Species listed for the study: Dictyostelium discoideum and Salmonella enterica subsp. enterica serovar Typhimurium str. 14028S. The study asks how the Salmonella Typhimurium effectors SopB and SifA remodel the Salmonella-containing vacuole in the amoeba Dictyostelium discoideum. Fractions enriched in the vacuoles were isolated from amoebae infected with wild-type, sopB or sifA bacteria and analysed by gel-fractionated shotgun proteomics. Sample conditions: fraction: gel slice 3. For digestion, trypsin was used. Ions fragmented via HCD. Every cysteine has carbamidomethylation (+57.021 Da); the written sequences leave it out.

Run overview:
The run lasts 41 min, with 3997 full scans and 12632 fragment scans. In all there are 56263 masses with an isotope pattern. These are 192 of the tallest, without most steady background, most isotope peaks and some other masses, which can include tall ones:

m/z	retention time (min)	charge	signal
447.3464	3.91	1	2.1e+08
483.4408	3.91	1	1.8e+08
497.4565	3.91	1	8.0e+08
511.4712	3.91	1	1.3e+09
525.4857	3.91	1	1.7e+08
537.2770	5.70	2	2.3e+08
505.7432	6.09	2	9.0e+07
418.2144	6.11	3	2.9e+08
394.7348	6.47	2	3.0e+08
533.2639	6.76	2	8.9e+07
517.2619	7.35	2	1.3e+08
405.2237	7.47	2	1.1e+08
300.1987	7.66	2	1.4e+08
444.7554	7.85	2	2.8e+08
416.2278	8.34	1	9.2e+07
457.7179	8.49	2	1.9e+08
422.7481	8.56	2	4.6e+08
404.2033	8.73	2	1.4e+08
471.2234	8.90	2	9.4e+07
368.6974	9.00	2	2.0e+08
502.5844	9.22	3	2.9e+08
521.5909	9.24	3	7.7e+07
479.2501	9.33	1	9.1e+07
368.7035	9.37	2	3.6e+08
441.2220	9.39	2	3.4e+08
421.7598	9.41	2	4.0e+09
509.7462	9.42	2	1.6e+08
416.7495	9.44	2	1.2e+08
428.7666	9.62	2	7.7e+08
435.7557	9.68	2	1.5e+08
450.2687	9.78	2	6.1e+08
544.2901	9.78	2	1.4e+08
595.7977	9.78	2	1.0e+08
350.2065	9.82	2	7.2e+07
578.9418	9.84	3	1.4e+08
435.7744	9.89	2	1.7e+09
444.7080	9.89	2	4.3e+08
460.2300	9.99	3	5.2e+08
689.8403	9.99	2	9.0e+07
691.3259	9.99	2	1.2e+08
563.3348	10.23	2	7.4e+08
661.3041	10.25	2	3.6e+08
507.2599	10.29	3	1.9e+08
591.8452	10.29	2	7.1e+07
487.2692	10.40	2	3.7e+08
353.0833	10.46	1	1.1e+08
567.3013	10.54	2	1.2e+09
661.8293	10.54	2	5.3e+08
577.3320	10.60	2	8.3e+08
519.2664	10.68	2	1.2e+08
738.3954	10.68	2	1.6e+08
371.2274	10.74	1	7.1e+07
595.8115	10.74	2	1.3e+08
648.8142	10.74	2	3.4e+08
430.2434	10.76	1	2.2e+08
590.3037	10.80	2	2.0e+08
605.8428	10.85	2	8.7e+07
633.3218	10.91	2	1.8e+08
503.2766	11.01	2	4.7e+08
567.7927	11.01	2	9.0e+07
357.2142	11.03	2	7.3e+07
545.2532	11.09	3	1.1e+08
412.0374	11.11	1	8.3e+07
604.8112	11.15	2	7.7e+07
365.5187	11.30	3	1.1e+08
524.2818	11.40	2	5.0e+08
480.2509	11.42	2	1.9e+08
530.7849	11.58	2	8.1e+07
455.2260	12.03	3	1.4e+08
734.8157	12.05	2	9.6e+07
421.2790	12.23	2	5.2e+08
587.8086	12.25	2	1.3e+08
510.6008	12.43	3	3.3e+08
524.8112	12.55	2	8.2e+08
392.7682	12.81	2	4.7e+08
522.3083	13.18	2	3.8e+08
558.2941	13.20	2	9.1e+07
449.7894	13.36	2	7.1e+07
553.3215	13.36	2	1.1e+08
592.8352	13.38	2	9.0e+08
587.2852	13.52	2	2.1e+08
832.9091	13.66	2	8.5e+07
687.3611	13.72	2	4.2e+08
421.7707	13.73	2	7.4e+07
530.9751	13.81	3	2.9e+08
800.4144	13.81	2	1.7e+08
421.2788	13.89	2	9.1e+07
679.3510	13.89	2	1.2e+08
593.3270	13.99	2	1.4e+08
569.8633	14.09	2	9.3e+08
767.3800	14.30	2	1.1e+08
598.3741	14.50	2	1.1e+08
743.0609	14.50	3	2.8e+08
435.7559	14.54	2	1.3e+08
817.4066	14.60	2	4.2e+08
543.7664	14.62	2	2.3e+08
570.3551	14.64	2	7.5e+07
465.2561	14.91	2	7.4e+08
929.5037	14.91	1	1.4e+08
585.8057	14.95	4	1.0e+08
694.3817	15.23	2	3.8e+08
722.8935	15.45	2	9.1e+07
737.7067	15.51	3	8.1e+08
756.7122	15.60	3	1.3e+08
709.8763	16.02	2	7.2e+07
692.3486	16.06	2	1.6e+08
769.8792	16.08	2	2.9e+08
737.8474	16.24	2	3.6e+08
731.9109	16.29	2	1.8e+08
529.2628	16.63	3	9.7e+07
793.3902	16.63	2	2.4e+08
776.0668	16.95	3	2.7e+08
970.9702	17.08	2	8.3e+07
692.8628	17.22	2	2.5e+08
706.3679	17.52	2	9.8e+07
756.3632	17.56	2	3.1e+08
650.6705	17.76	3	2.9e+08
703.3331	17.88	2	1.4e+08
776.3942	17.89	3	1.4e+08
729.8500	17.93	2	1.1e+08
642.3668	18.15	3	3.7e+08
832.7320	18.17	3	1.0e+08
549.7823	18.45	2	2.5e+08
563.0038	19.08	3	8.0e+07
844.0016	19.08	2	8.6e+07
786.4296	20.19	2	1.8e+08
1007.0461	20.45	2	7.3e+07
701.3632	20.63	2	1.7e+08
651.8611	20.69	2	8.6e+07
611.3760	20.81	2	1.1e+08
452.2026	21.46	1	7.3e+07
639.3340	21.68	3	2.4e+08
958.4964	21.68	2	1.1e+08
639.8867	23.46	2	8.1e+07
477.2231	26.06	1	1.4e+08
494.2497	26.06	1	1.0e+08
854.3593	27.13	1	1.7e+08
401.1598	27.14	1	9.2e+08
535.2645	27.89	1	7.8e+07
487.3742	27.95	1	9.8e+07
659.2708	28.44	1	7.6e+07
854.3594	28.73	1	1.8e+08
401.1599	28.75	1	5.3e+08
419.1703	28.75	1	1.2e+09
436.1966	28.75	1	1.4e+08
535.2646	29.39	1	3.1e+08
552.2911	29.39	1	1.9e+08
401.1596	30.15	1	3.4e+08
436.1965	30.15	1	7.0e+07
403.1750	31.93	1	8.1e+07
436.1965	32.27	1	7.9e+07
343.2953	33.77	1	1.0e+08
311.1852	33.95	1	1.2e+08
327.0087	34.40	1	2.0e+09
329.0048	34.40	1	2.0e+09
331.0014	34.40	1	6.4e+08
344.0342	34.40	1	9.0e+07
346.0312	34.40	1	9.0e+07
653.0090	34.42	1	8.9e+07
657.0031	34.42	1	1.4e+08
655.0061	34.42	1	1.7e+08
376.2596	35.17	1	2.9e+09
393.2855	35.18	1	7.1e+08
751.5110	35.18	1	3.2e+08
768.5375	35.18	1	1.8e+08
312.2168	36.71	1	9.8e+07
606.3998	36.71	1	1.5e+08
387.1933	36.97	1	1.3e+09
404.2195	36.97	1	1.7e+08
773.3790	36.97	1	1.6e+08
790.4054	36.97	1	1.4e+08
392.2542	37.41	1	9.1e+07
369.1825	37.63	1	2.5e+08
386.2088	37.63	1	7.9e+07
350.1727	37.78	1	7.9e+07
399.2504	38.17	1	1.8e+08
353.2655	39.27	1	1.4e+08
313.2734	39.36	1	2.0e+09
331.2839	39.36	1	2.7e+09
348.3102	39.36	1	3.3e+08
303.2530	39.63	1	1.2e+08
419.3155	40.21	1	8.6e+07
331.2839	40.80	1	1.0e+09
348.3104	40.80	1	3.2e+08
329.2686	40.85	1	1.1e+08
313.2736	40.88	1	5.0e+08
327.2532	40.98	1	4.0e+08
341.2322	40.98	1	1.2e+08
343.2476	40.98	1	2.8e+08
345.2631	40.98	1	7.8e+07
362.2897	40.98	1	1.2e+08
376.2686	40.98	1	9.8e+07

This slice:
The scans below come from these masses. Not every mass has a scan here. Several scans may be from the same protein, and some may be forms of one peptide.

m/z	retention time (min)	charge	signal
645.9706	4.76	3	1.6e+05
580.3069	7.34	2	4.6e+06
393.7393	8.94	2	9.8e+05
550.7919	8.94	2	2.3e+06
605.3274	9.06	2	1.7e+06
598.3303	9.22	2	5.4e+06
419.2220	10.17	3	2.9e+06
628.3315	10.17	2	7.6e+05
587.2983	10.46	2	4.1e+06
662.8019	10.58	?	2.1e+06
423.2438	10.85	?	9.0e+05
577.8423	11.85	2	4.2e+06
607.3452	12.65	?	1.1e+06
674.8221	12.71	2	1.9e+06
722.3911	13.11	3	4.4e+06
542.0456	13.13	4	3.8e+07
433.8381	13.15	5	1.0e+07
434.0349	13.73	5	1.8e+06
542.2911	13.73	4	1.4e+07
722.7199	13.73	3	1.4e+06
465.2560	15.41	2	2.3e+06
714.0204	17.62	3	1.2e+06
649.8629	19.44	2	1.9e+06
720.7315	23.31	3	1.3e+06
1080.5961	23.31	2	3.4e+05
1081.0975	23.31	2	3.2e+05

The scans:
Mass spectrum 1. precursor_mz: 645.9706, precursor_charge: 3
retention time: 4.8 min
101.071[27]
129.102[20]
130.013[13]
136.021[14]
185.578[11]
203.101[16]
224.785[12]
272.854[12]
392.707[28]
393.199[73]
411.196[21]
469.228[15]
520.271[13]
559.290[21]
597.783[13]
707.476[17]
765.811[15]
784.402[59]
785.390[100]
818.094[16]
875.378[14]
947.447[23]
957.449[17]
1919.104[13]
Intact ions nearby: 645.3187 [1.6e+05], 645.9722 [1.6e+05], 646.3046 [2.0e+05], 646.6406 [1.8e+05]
Proposed sequence: GPQQQGQQQGNPQ(deam)QQQR (confidence 20%) / GPQQQGQQQGN(deam)PQQQQR (confidence 15%) / GPQQQGQQ(deam)QGNPQQQQR (confidence 5%) / GPQQQGQQQ(deam)GNPQQQQR (confidence 5%)
Fragment matches (best match): 101.071 [imm. Q] | 393.199 [y6^2] | 411.196 [b4] | 559.290 [y4] | 785.390 [y6]

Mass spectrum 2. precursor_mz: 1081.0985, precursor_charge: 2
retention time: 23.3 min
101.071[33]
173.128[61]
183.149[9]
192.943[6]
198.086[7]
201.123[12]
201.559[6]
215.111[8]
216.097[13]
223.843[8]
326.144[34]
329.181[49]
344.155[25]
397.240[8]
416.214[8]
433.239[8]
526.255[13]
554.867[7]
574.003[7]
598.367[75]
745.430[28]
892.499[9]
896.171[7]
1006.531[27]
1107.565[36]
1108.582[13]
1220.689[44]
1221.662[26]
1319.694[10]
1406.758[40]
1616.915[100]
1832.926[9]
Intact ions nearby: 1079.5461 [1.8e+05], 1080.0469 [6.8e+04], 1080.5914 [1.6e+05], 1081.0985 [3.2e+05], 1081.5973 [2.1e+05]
Proposed sequence: SIQSQPISVITNFFPVQVR with an M+1 precursor (confidence 99%)
Fragment matches: 101.071 [imm. Q] | 173.128 [a2] | 198.086 [internal QS-H2O] | 201.123 [b2] | 216.097 [internal QS] | 326.144 [internal QSQ-H2O] | 329.181 [b3] | 344.155 [internal QSQ] | 397.240 [internal PISV] | 416.214 [b4] | 526.255 [b5-H2O] | 598.367 [y5] | 745.430 [y6] | 892.499 [y7] | 1006.531 [y8] | 1220.689 [y10] | 1406.758 [y12] | 1616.915 [y14]

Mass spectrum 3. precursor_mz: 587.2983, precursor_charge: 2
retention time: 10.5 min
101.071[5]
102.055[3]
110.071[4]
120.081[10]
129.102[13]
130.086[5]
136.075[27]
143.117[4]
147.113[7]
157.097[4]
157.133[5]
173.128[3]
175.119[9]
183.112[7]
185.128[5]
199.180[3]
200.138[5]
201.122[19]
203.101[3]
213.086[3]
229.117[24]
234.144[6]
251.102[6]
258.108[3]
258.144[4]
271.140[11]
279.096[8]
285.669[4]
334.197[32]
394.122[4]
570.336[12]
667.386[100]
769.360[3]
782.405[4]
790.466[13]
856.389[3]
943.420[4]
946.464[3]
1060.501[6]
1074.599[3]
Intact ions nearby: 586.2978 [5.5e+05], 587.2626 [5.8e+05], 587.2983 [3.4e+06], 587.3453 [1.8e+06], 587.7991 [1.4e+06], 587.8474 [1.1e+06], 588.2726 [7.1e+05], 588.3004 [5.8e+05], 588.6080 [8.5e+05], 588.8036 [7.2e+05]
Proposed sequence: IDYDPPQVAR (confidence 99%)
Fragment matches: 101.071 [imm. Q] | 136.075 [imm. Y] | 175.119 [y1] | 201.122 [a2] | 213.086 [internal DP] | 229.117 [b2] | 251.102 [internal DY-CO] | 279.096 [internal DY] | 285.669 [y5^2] | 334.197 [y6^2] | 394.122 [internal DYD] | 570.336 [y5] | 667.386 [y6] | 782.405 [y7] | 1060.501 [y9]

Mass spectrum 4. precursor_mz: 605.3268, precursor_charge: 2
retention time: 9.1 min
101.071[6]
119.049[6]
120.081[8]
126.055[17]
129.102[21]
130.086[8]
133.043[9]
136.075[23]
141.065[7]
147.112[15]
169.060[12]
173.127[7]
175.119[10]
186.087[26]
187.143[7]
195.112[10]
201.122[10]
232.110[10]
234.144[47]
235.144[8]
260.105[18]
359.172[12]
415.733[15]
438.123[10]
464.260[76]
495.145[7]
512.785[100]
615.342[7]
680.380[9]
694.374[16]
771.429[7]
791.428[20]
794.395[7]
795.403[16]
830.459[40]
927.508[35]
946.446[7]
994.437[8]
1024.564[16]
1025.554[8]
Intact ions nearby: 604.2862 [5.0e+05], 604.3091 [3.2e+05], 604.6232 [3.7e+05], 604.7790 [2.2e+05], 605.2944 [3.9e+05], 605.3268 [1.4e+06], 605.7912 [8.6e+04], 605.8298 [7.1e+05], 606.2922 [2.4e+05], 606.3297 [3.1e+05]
Proposed sequence: ANPPPGTLIDSK (confidence 90%)
Fragment matches: 129.102 [y1-H2O] | 130.086 [y1-NH3] | 147.112 [y1] | 169.060 [b2-NH3] | 186.087 [b2] | 195.112 [internal PP] | 234.144 [y2] | 415.733 [y8^2] | 464.260 [y9^2] | 512.785 [y10^2] | 830.459 [y8] | 927.508 [y9] | 1024.564 [y10]

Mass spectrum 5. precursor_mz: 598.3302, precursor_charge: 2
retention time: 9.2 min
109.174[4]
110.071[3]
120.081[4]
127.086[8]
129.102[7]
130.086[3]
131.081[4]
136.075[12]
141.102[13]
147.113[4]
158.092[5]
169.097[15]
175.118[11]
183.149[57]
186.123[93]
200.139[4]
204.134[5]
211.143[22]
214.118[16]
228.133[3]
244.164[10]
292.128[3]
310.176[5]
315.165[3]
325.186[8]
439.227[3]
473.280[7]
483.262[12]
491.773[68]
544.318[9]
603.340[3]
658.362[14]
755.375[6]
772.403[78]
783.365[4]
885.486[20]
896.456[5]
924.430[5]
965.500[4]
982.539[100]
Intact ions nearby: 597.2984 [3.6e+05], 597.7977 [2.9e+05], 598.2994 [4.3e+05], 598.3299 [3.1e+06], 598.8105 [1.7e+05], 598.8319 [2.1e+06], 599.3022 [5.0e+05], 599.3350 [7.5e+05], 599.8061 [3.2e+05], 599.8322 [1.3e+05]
Proposed sequence: NVPINNANALR (confidence 99%)
Fragment matches: 158.092 [y1-NH3] | 175.118 [y1] | 183.149 [internal PI-CO] | 186.123 [a2] | 200.139 [internal IN-CO] | 211.143 [internal PI] | 214.118 [b2] | 228.133 [internal IN] | 325.186 [internal PIN] | 439.227 [internal PINN] | 473.280 [y4] | 483.262 [y9-NH3^2] | 491.773 [y9^2] | 544.318 [y5] | 658.362 [y6] | 755.375 [y7-NH3] | 772.403 [y7] | 885.486 [y8] | 982.539 [y9]

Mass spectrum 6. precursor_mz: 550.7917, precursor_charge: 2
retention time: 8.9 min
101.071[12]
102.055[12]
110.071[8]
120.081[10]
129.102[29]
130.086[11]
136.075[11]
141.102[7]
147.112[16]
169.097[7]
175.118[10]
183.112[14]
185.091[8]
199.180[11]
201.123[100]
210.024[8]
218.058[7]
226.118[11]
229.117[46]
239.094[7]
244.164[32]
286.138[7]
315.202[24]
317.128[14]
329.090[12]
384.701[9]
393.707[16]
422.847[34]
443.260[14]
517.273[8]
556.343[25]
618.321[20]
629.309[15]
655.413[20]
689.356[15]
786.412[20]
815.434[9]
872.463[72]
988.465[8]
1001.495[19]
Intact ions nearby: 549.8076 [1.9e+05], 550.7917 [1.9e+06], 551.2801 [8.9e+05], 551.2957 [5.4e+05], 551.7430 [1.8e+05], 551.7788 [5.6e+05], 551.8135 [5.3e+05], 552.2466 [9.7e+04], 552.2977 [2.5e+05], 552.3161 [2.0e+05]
Proposed sequence: VEGCVLQAPK (confidence 99%)
Fragment matches: 101.071 [imm. Q] | 102.055 [imm. E] | 129.102 [y1-H2O] | 130.086 [y1-NH3] | 141.102 [internal AP-CO] | 147.112 [y1] | 169.097 [internal AP] | 201.123 [a2] | 218.058 [internal GC] | 229.117 [b2] | 244.164 [y2] | 286.138 [b3] | 315.202 [y3] | 317.128 [internal GCV] | 443.260 [y4] | 556.343 [y5] | 655.413 [y6] | 815.434 [y7] | 872.463 [y8] | 1001.495 [y9]

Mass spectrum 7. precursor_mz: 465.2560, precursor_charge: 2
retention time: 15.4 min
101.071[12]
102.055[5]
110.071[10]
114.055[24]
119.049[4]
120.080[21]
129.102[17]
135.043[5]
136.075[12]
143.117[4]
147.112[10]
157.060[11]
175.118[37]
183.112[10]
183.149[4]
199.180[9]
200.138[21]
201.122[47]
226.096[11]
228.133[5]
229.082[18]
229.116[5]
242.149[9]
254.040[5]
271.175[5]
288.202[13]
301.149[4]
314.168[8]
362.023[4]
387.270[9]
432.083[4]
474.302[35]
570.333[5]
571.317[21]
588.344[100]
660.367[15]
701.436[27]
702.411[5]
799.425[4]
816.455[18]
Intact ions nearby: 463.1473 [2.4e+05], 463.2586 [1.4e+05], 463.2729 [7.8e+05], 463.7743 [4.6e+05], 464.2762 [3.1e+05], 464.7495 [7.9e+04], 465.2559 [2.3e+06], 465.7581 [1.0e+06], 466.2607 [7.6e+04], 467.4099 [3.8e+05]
Proposed sequence: (ac)-ADLNSVIR (confidence 99%)
Fragment matches: 114.055 [b1] | 175.118 [y1] | 200.138 [internal LN-CO] | 201.122 [internal DL-CO] | 228.133 [internal LN] | 229.082 [b2] | 229.116 [internal DL] | 271.175 [y2-NH3] | 288.202 [y2] | 301.149 [internal NSV] | 314.168 [a3] | 387.270 [y3] | 474.302 [y4] | 570.333 [y5-H2O] | 571.317 [y5-NH3] | 588.344 [y5] | 799.425 [y7-NH3] | 816.455 [y7]

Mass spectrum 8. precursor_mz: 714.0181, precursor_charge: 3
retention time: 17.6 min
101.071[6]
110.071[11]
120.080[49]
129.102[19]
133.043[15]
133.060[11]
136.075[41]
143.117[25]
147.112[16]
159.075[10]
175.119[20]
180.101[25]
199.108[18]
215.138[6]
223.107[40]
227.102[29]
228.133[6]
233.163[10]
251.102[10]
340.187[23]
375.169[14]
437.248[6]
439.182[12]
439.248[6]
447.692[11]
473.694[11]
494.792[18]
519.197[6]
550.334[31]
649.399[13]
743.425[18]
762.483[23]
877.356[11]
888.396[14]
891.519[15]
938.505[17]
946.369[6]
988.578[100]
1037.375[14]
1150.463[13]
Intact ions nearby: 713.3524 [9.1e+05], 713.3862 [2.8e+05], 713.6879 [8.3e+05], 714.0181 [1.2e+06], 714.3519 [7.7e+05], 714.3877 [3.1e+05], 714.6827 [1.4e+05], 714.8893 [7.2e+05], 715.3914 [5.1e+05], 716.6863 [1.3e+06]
Proposed sequence: SYFNHNNCLPELVIVYR with an M+2 precursor (confidence 90%)
Fragment matches: 110.071 [imm. H] | 120.080 [imm. F] | 133.043 [imm. C(cam)] | 136.075 [imm. Y] | 175.119 [y1] | 199.108 [internal PE-CO] | 223.107 [a2] | 227.102 [internal PE] | 251.102 [b2] | 340.187 [internal LPE] | 437.248 [y3] | 439.182 [b7^2] | 494.792 [y8^2] | 519.197 [b8^2] | 550.334 [y4] | 649.399 [y5] | 762.483 [y6] | 877.356 [b7] | 891.519 [y7] | 988.578 [y8] | 1037.375 [b8] | 1150.463 [b9]

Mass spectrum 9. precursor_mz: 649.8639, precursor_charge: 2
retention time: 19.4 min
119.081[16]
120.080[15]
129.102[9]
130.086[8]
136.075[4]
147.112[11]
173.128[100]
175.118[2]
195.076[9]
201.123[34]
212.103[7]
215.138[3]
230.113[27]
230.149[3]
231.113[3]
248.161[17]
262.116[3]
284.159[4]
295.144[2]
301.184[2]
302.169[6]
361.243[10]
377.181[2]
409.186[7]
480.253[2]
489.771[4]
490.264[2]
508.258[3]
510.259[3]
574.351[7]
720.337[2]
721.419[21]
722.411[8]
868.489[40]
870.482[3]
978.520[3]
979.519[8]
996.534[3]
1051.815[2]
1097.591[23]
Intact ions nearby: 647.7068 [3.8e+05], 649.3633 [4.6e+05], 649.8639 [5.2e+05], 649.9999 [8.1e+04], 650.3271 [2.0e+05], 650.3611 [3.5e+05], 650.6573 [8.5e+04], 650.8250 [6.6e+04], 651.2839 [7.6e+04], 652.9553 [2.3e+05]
Proposed sequence: SITQFFNVLTK with an M+1 precursor (confidence 99%)
Fragment matches: 120.080 [imm. F] | 129.102 [y1-H2O] | 130.086 [y1-NH3] | 147.112 [y1] | 173.128 [a2] | 201.123 [b2] | 212.103 [internal TQ-H2O] | 215.138 [internal IT] | 230.113 [internal TQ] | 230.149 [y2-H2O] | 248.161 [y2] | 262.116 [internal FN] | 284.159 [b3-H2O] | 295.144 [internal FF] | 302.169 [b3] | 361.243 [y3] | 377.181 [internal TQF] | 409.186 [internal FFN] | 489.771 [y8-H2O^2] | 490.264 [y8-NH3^2] | 574.351 [y5] | 721.419 [y6] | 868.489 [y7] | 979.519 [y8-NH3] | 996.534 [y8] | 1097.591 [y9]

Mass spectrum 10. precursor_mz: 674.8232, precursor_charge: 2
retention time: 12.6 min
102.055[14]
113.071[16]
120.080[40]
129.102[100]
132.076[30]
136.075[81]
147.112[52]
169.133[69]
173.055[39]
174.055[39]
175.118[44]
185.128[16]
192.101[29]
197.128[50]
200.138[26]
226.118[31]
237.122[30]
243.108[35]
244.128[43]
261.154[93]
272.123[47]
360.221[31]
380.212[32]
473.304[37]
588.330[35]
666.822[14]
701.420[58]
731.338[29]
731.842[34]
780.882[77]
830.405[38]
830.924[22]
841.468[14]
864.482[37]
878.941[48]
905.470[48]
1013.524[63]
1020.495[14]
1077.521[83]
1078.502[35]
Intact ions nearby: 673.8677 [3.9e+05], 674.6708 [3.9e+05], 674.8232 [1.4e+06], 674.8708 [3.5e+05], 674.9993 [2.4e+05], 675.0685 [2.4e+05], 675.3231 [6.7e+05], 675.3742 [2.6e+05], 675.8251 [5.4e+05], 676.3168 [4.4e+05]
Proposed sequence: DGVGDGM(ox)LDLVNK (confidence 99%)
Fragment matches: 129.102 [y1-H2O] | 147.112 [y1] | 173.055 [b2] | 244.128 [a3] | 261.154 [y2] | 272.123 [b3] | 360.221 [y3] | 473.304 [y4] | 588.330 [y5] | 701.420 [y6] | 841.468 [y8-CH4SO] | 905.470 [y8] | 1013.524 [y10-CH4SO] | 1020.495 [y9] | 1077.521 [y10]

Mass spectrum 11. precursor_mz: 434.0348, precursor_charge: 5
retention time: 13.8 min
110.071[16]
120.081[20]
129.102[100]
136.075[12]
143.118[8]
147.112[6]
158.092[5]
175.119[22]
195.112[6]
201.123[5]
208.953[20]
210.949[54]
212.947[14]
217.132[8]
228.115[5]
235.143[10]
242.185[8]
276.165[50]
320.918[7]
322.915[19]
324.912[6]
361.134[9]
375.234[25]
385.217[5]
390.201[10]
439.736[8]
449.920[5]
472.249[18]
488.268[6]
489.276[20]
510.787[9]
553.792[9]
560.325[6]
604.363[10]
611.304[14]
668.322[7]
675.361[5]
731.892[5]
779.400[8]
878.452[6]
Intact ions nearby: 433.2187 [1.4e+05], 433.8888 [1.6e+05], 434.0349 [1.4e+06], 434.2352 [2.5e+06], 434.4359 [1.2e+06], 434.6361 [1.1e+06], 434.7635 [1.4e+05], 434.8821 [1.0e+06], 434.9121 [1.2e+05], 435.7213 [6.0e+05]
Proposed sequence: IKPFHFIHVLDN(deam)NTNVTR (confidence 85%) / IKPFHFIHVLDNN(deam)TNVTR (confidence 10%)
Positional isomers that this scan does not fully resolve.
Fragment matches (best match): 110.071 [imm. H] | 120.081 [imm. F] | 158.092 [y1-NH3] | 175.119 [y1] | 235.143 [b4-NH3^2] | 242.185 [b2] | 276.165 [y2] | 375.234 [y3] | 449.920 [b11^3] | 472.249 [y4-NH3] | 488.268 [b12^3] | 489.276 [y4] | 510.787 [b8^2] | 560.325 [b9^2] | 731.892 [b12^2] | 779.400 [internal PFHFIH]

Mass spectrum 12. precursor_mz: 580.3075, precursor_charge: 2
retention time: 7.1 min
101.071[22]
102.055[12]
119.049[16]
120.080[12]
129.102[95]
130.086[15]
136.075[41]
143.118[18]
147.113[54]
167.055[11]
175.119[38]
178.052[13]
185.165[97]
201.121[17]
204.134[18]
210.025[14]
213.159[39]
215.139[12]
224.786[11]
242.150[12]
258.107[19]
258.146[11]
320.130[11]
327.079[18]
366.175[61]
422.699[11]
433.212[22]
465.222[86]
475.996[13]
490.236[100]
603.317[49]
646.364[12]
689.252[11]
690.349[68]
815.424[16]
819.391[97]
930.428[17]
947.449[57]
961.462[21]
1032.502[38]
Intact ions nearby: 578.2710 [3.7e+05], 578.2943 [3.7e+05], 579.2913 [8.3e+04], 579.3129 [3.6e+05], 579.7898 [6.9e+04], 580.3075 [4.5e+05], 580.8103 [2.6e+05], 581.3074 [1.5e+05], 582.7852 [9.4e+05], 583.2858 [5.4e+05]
Proposed sequence: VLQESLGGNSR (confidence 99%)
Fragment matches: 101.071 [imm. Q] | 102.055 [imm. E] | 175.119 [y1] | 185.165 [a2] | 201.121 [internal SL] | 213.159 [b2] | 242.150 [internal LQ] | 258.107 [internal QE] | 433.212 [y4] | 465.222 [y9-H2O^2] | 490.236 [y5] | 603.317 [y6] | 690.349 [y7] | 819.391 [y8] | 930.428 [y9-NH3] | 947.449 [y9]

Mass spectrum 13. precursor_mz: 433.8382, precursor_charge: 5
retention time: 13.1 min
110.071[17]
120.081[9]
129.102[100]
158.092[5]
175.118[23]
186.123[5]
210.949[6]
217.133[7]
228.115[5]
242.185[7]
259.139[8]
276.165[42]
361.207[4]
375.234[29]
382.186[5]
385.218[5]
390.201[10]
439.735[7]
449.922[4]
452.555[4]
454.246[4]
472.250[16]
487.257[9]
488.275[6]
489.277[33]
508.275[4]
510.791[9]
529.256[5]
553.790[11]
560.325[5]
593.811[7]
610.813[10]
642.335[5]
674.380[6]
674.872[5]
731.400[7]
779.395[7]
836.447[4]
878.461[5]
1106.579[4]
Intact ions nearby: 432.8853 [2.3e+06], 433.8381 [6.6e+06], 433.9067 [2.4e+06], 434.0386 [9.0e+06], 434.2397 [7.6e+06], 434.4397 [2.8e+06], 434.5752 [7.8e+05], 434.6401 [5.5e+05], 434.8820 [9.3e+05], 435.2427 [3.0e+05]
Compared with scan 11, the neutral mass is about 0.98 Da lighter. The peaks in common include that scan's b2, b8^2, b9^2, b11^3, y1, y2, y3 and y4. Shifted by that mass, divided by the ion's charge: that scan's b12^2 to 731.400.
Proposed sequence: IKPFHFIHVLDNNTNVTR (confidence 98%)
Fragment matches: 110.071 [imm. H] | 120.081 [imm. F] | 158.092 [y1-NH3] | 175.118 [y1] | 242.185 [b2] | 259.139 [y2-NH3] | 276.165 [y2] | 375.234 [y3] | 382.186 [internal PFH] | 449.922 [b11^3] | 472.250 [y4-NH3] | 489.277 [y4] | 510.791 [b8^2] | 529.256 [internal PFHF] | 560.325 [b9^2] | 642.335 [internal PFHFI] | 674.380 [b11^2] | 731.400 [b12^2] | 779.395 [internal PFHFIH]

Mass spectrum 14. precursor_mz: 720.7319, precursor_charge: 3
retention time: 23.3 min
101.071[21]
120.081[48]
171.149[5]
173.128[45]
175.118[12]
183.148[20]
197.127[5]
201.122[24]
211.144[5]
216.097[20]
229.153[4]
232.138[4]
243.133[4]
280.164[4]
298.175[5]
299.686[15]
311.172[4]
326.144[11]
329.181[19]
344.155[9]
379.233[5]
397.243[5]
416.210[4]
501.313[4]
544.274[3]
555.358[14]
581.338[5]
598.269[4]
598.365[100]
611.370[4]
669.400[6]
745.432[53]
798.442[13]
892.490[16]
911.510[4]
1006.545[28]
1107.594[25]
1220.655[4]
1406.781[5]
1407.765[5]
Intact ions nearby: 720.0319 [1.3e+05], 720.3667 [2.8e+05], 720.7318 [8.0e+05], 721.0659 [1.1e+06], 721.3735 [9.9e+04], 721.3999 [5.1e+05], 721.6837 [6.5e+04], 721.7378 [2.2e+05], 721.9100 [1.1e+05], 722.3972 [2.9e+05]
Proposed sequence: SIQSQPISVITNFFPVQVR (confidence 99%)
Fragment matches: 101.071 [imm. Q] | 120.081 [imm. F] | 173.128 [a2] | 175.118 [y1] | 183.148 [internal PI-CO] | 197.127 [internal PV] | 201.122 [b2] | 211.144 [internal PI] | 216.097 [internal QS] | 280.164 [internal PIS-H2O] | 298.175 [internal PIS] | 299.686 [y5^2] | 311.172 [b3-H2O] | 326.144 [internal QSQ-H2O] | 329.181 [b3] | 344.155 [internal QSQ] | 397.243 [internal PISV] | 416.210 [b4] | 501.313 [y4] | 544.274 [b5] | 581.338 [y5-NH3] | 598.365 [y5] | 611.370 [internal PISVIT] | 745.432 [y6] | 892.490 [y7] | 1006.545 [y8] | 1107.594 [y9] | 1406.781 [y12]

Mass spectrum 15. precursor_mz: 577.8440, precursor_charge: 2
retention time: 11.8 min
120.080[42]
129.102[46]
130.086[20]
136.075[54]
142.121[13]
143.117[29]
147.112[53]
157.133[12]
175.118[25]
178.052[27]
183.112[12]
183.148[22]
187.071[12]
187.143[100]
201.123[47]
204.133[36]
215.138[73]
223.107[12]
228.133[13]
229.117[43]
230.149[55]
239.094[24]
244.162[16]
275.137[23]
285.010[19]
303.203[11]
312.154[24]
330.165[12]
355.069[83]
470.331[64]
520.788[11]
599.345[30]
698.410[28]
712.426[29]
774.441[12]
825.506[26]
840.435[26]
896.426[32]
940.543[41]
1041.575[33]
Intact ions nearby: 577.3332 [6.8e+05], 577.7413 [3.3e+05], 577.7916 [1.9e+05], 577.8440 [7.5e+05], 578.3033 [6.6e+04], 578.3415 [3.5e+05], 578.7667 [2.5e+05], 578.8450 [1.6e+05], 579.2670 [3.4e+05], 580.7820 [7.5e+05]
Proposed sequence: ITDLNQPLLK (confidence 99%)
Fragment matches: 129.102 [y1-H2O] | 130.086 [y1-NH3] | 147.112 [y1] | 187.143 [a2] | 215.138 [b2] | 312.154 [b3-H2O] | 330.165 [b3] | 470.331 [y4] | 712.426 [y6] | 825.506 [y7] | 940.543 [y8] | 1041.575 [y9]

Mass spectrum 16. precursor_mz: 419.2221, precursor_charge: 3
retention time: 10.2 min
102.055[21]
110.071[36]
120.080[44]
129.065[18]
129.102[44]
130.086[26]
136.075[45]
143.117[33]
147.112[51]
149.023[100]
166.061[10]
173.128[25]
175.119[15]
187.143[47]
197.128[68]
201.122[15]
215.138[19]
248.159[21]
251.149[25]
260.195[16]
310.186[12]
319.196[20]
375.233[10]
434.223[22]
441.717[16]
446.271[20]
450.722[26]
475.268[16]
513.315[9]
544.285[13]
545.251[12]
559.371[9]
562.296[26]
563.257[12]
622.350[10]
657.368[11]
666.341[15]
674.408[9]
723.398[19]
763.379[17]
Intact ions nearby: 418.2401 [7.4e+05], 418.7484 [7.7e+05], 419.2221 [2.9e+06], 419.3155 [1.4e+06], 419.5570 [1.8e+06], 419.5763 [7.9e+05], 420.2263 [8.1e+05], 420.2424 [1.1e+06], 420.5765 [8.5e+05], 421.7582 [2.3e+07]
Proposed sequence: EIIHSLEDATK (confidence 99%)
Fragment matches: 102.055 [a1] | 110.071 [imm. H] | 129.102 [y1-H2O] | 130.086 [y1-NH3] | 147.112 [y1] | 215.138 [a2] | 248.159 [y2] | 319.196 [y3] | 434.223 [y4] | 441.717 [y8-H2O^2] | 450.722 [y8^2] | 475.268 [b4-H2O] | 545.251 [y5-H2O] | 562.296 [b5-H2O] | 763.379 [y7]

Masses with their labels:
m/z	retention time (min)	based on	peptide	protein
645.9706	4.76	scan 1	GPQQQGQQQGNPQ(deam)QQQR (only a guess)	agnA, if the peptide is right
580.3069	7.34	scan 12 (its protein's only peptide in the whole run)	VLQESLGGNSR	kif3 (rests on one peptide)
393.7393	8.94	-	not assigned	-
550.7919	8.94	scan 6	VEGCVLQAPK	agnA
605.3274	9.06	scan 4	ANPPPGTLIDSK	agnA
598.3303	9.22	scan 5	NVPINNANALR	agnA
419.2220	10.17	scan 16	EIIHSLEDATK	agnA
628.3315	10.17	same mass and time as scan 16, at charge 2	EIIHSLEDATK	agnA
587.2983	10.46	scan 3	IDYDPPQVAR	agnA
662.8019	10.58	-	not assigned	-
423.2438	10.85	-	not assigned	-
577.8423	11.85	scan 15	ITDLNQPLLK	agnA
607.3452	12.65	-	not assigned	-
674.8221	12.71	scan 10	DGVGDGM(ox)LDLVNK	agnA
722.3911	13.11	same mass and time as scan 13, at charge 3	IKPFHFIHVLDNNTNVTR	mvpA
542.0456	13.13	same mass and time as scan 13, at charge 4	IKPFHFIHVLDNNTNVTR	mvpA
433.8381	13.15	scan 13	IKPFHFIHVLDNNTNVTR	mvpA
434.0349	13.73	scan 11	IKPFHFIHVLDN(deam)NTNVTR (site uncertain)	mvpA
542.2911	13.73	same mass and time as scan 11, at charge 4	IKPFHFIHVLDN(deam)NTNVTR (site uncertain)	mvpA
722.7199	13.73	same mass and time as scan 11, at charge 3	IKPFHFIHVLDN(deam)NTNVTR (site uncertain)	mvpA
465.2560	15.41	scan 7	(ac)-ADLNSVIR	mvpA
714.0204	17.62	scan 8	SYFNHNNCLPELVIVYR with an M+2 precursor	agnA
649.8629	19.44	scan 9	SITQFFNVLTK with an M+1 precursor	agnA
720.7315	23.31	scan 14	SIQSQPISVITNFFPVQVR	agnA
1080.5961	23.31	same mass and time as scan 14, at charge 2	SIQSQPISVITNFFPVQVR	agnA
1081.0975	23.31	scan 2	SIQSQPISVITNFFPVQVR with an M+1 precursor	agnA

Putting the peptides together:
- Scans 2, 3, 4, 5, 6, 8, 9, 10, 14, 15 and 16: 10 peptides of Argonaut-like protein (agnA, Q7KWS3). These scans cover residues 253-271, 281-290, 349-359, 490-499, 582-602, 787-797, 802-831 and 875-886 of its 979 residues. Scan 1 may belong here too.
- Scans 7, 11 and 13: 2 peptides of Major vault protein alpha (mvpA, P34118). These scans cover residues 2-27 of its 843 residues.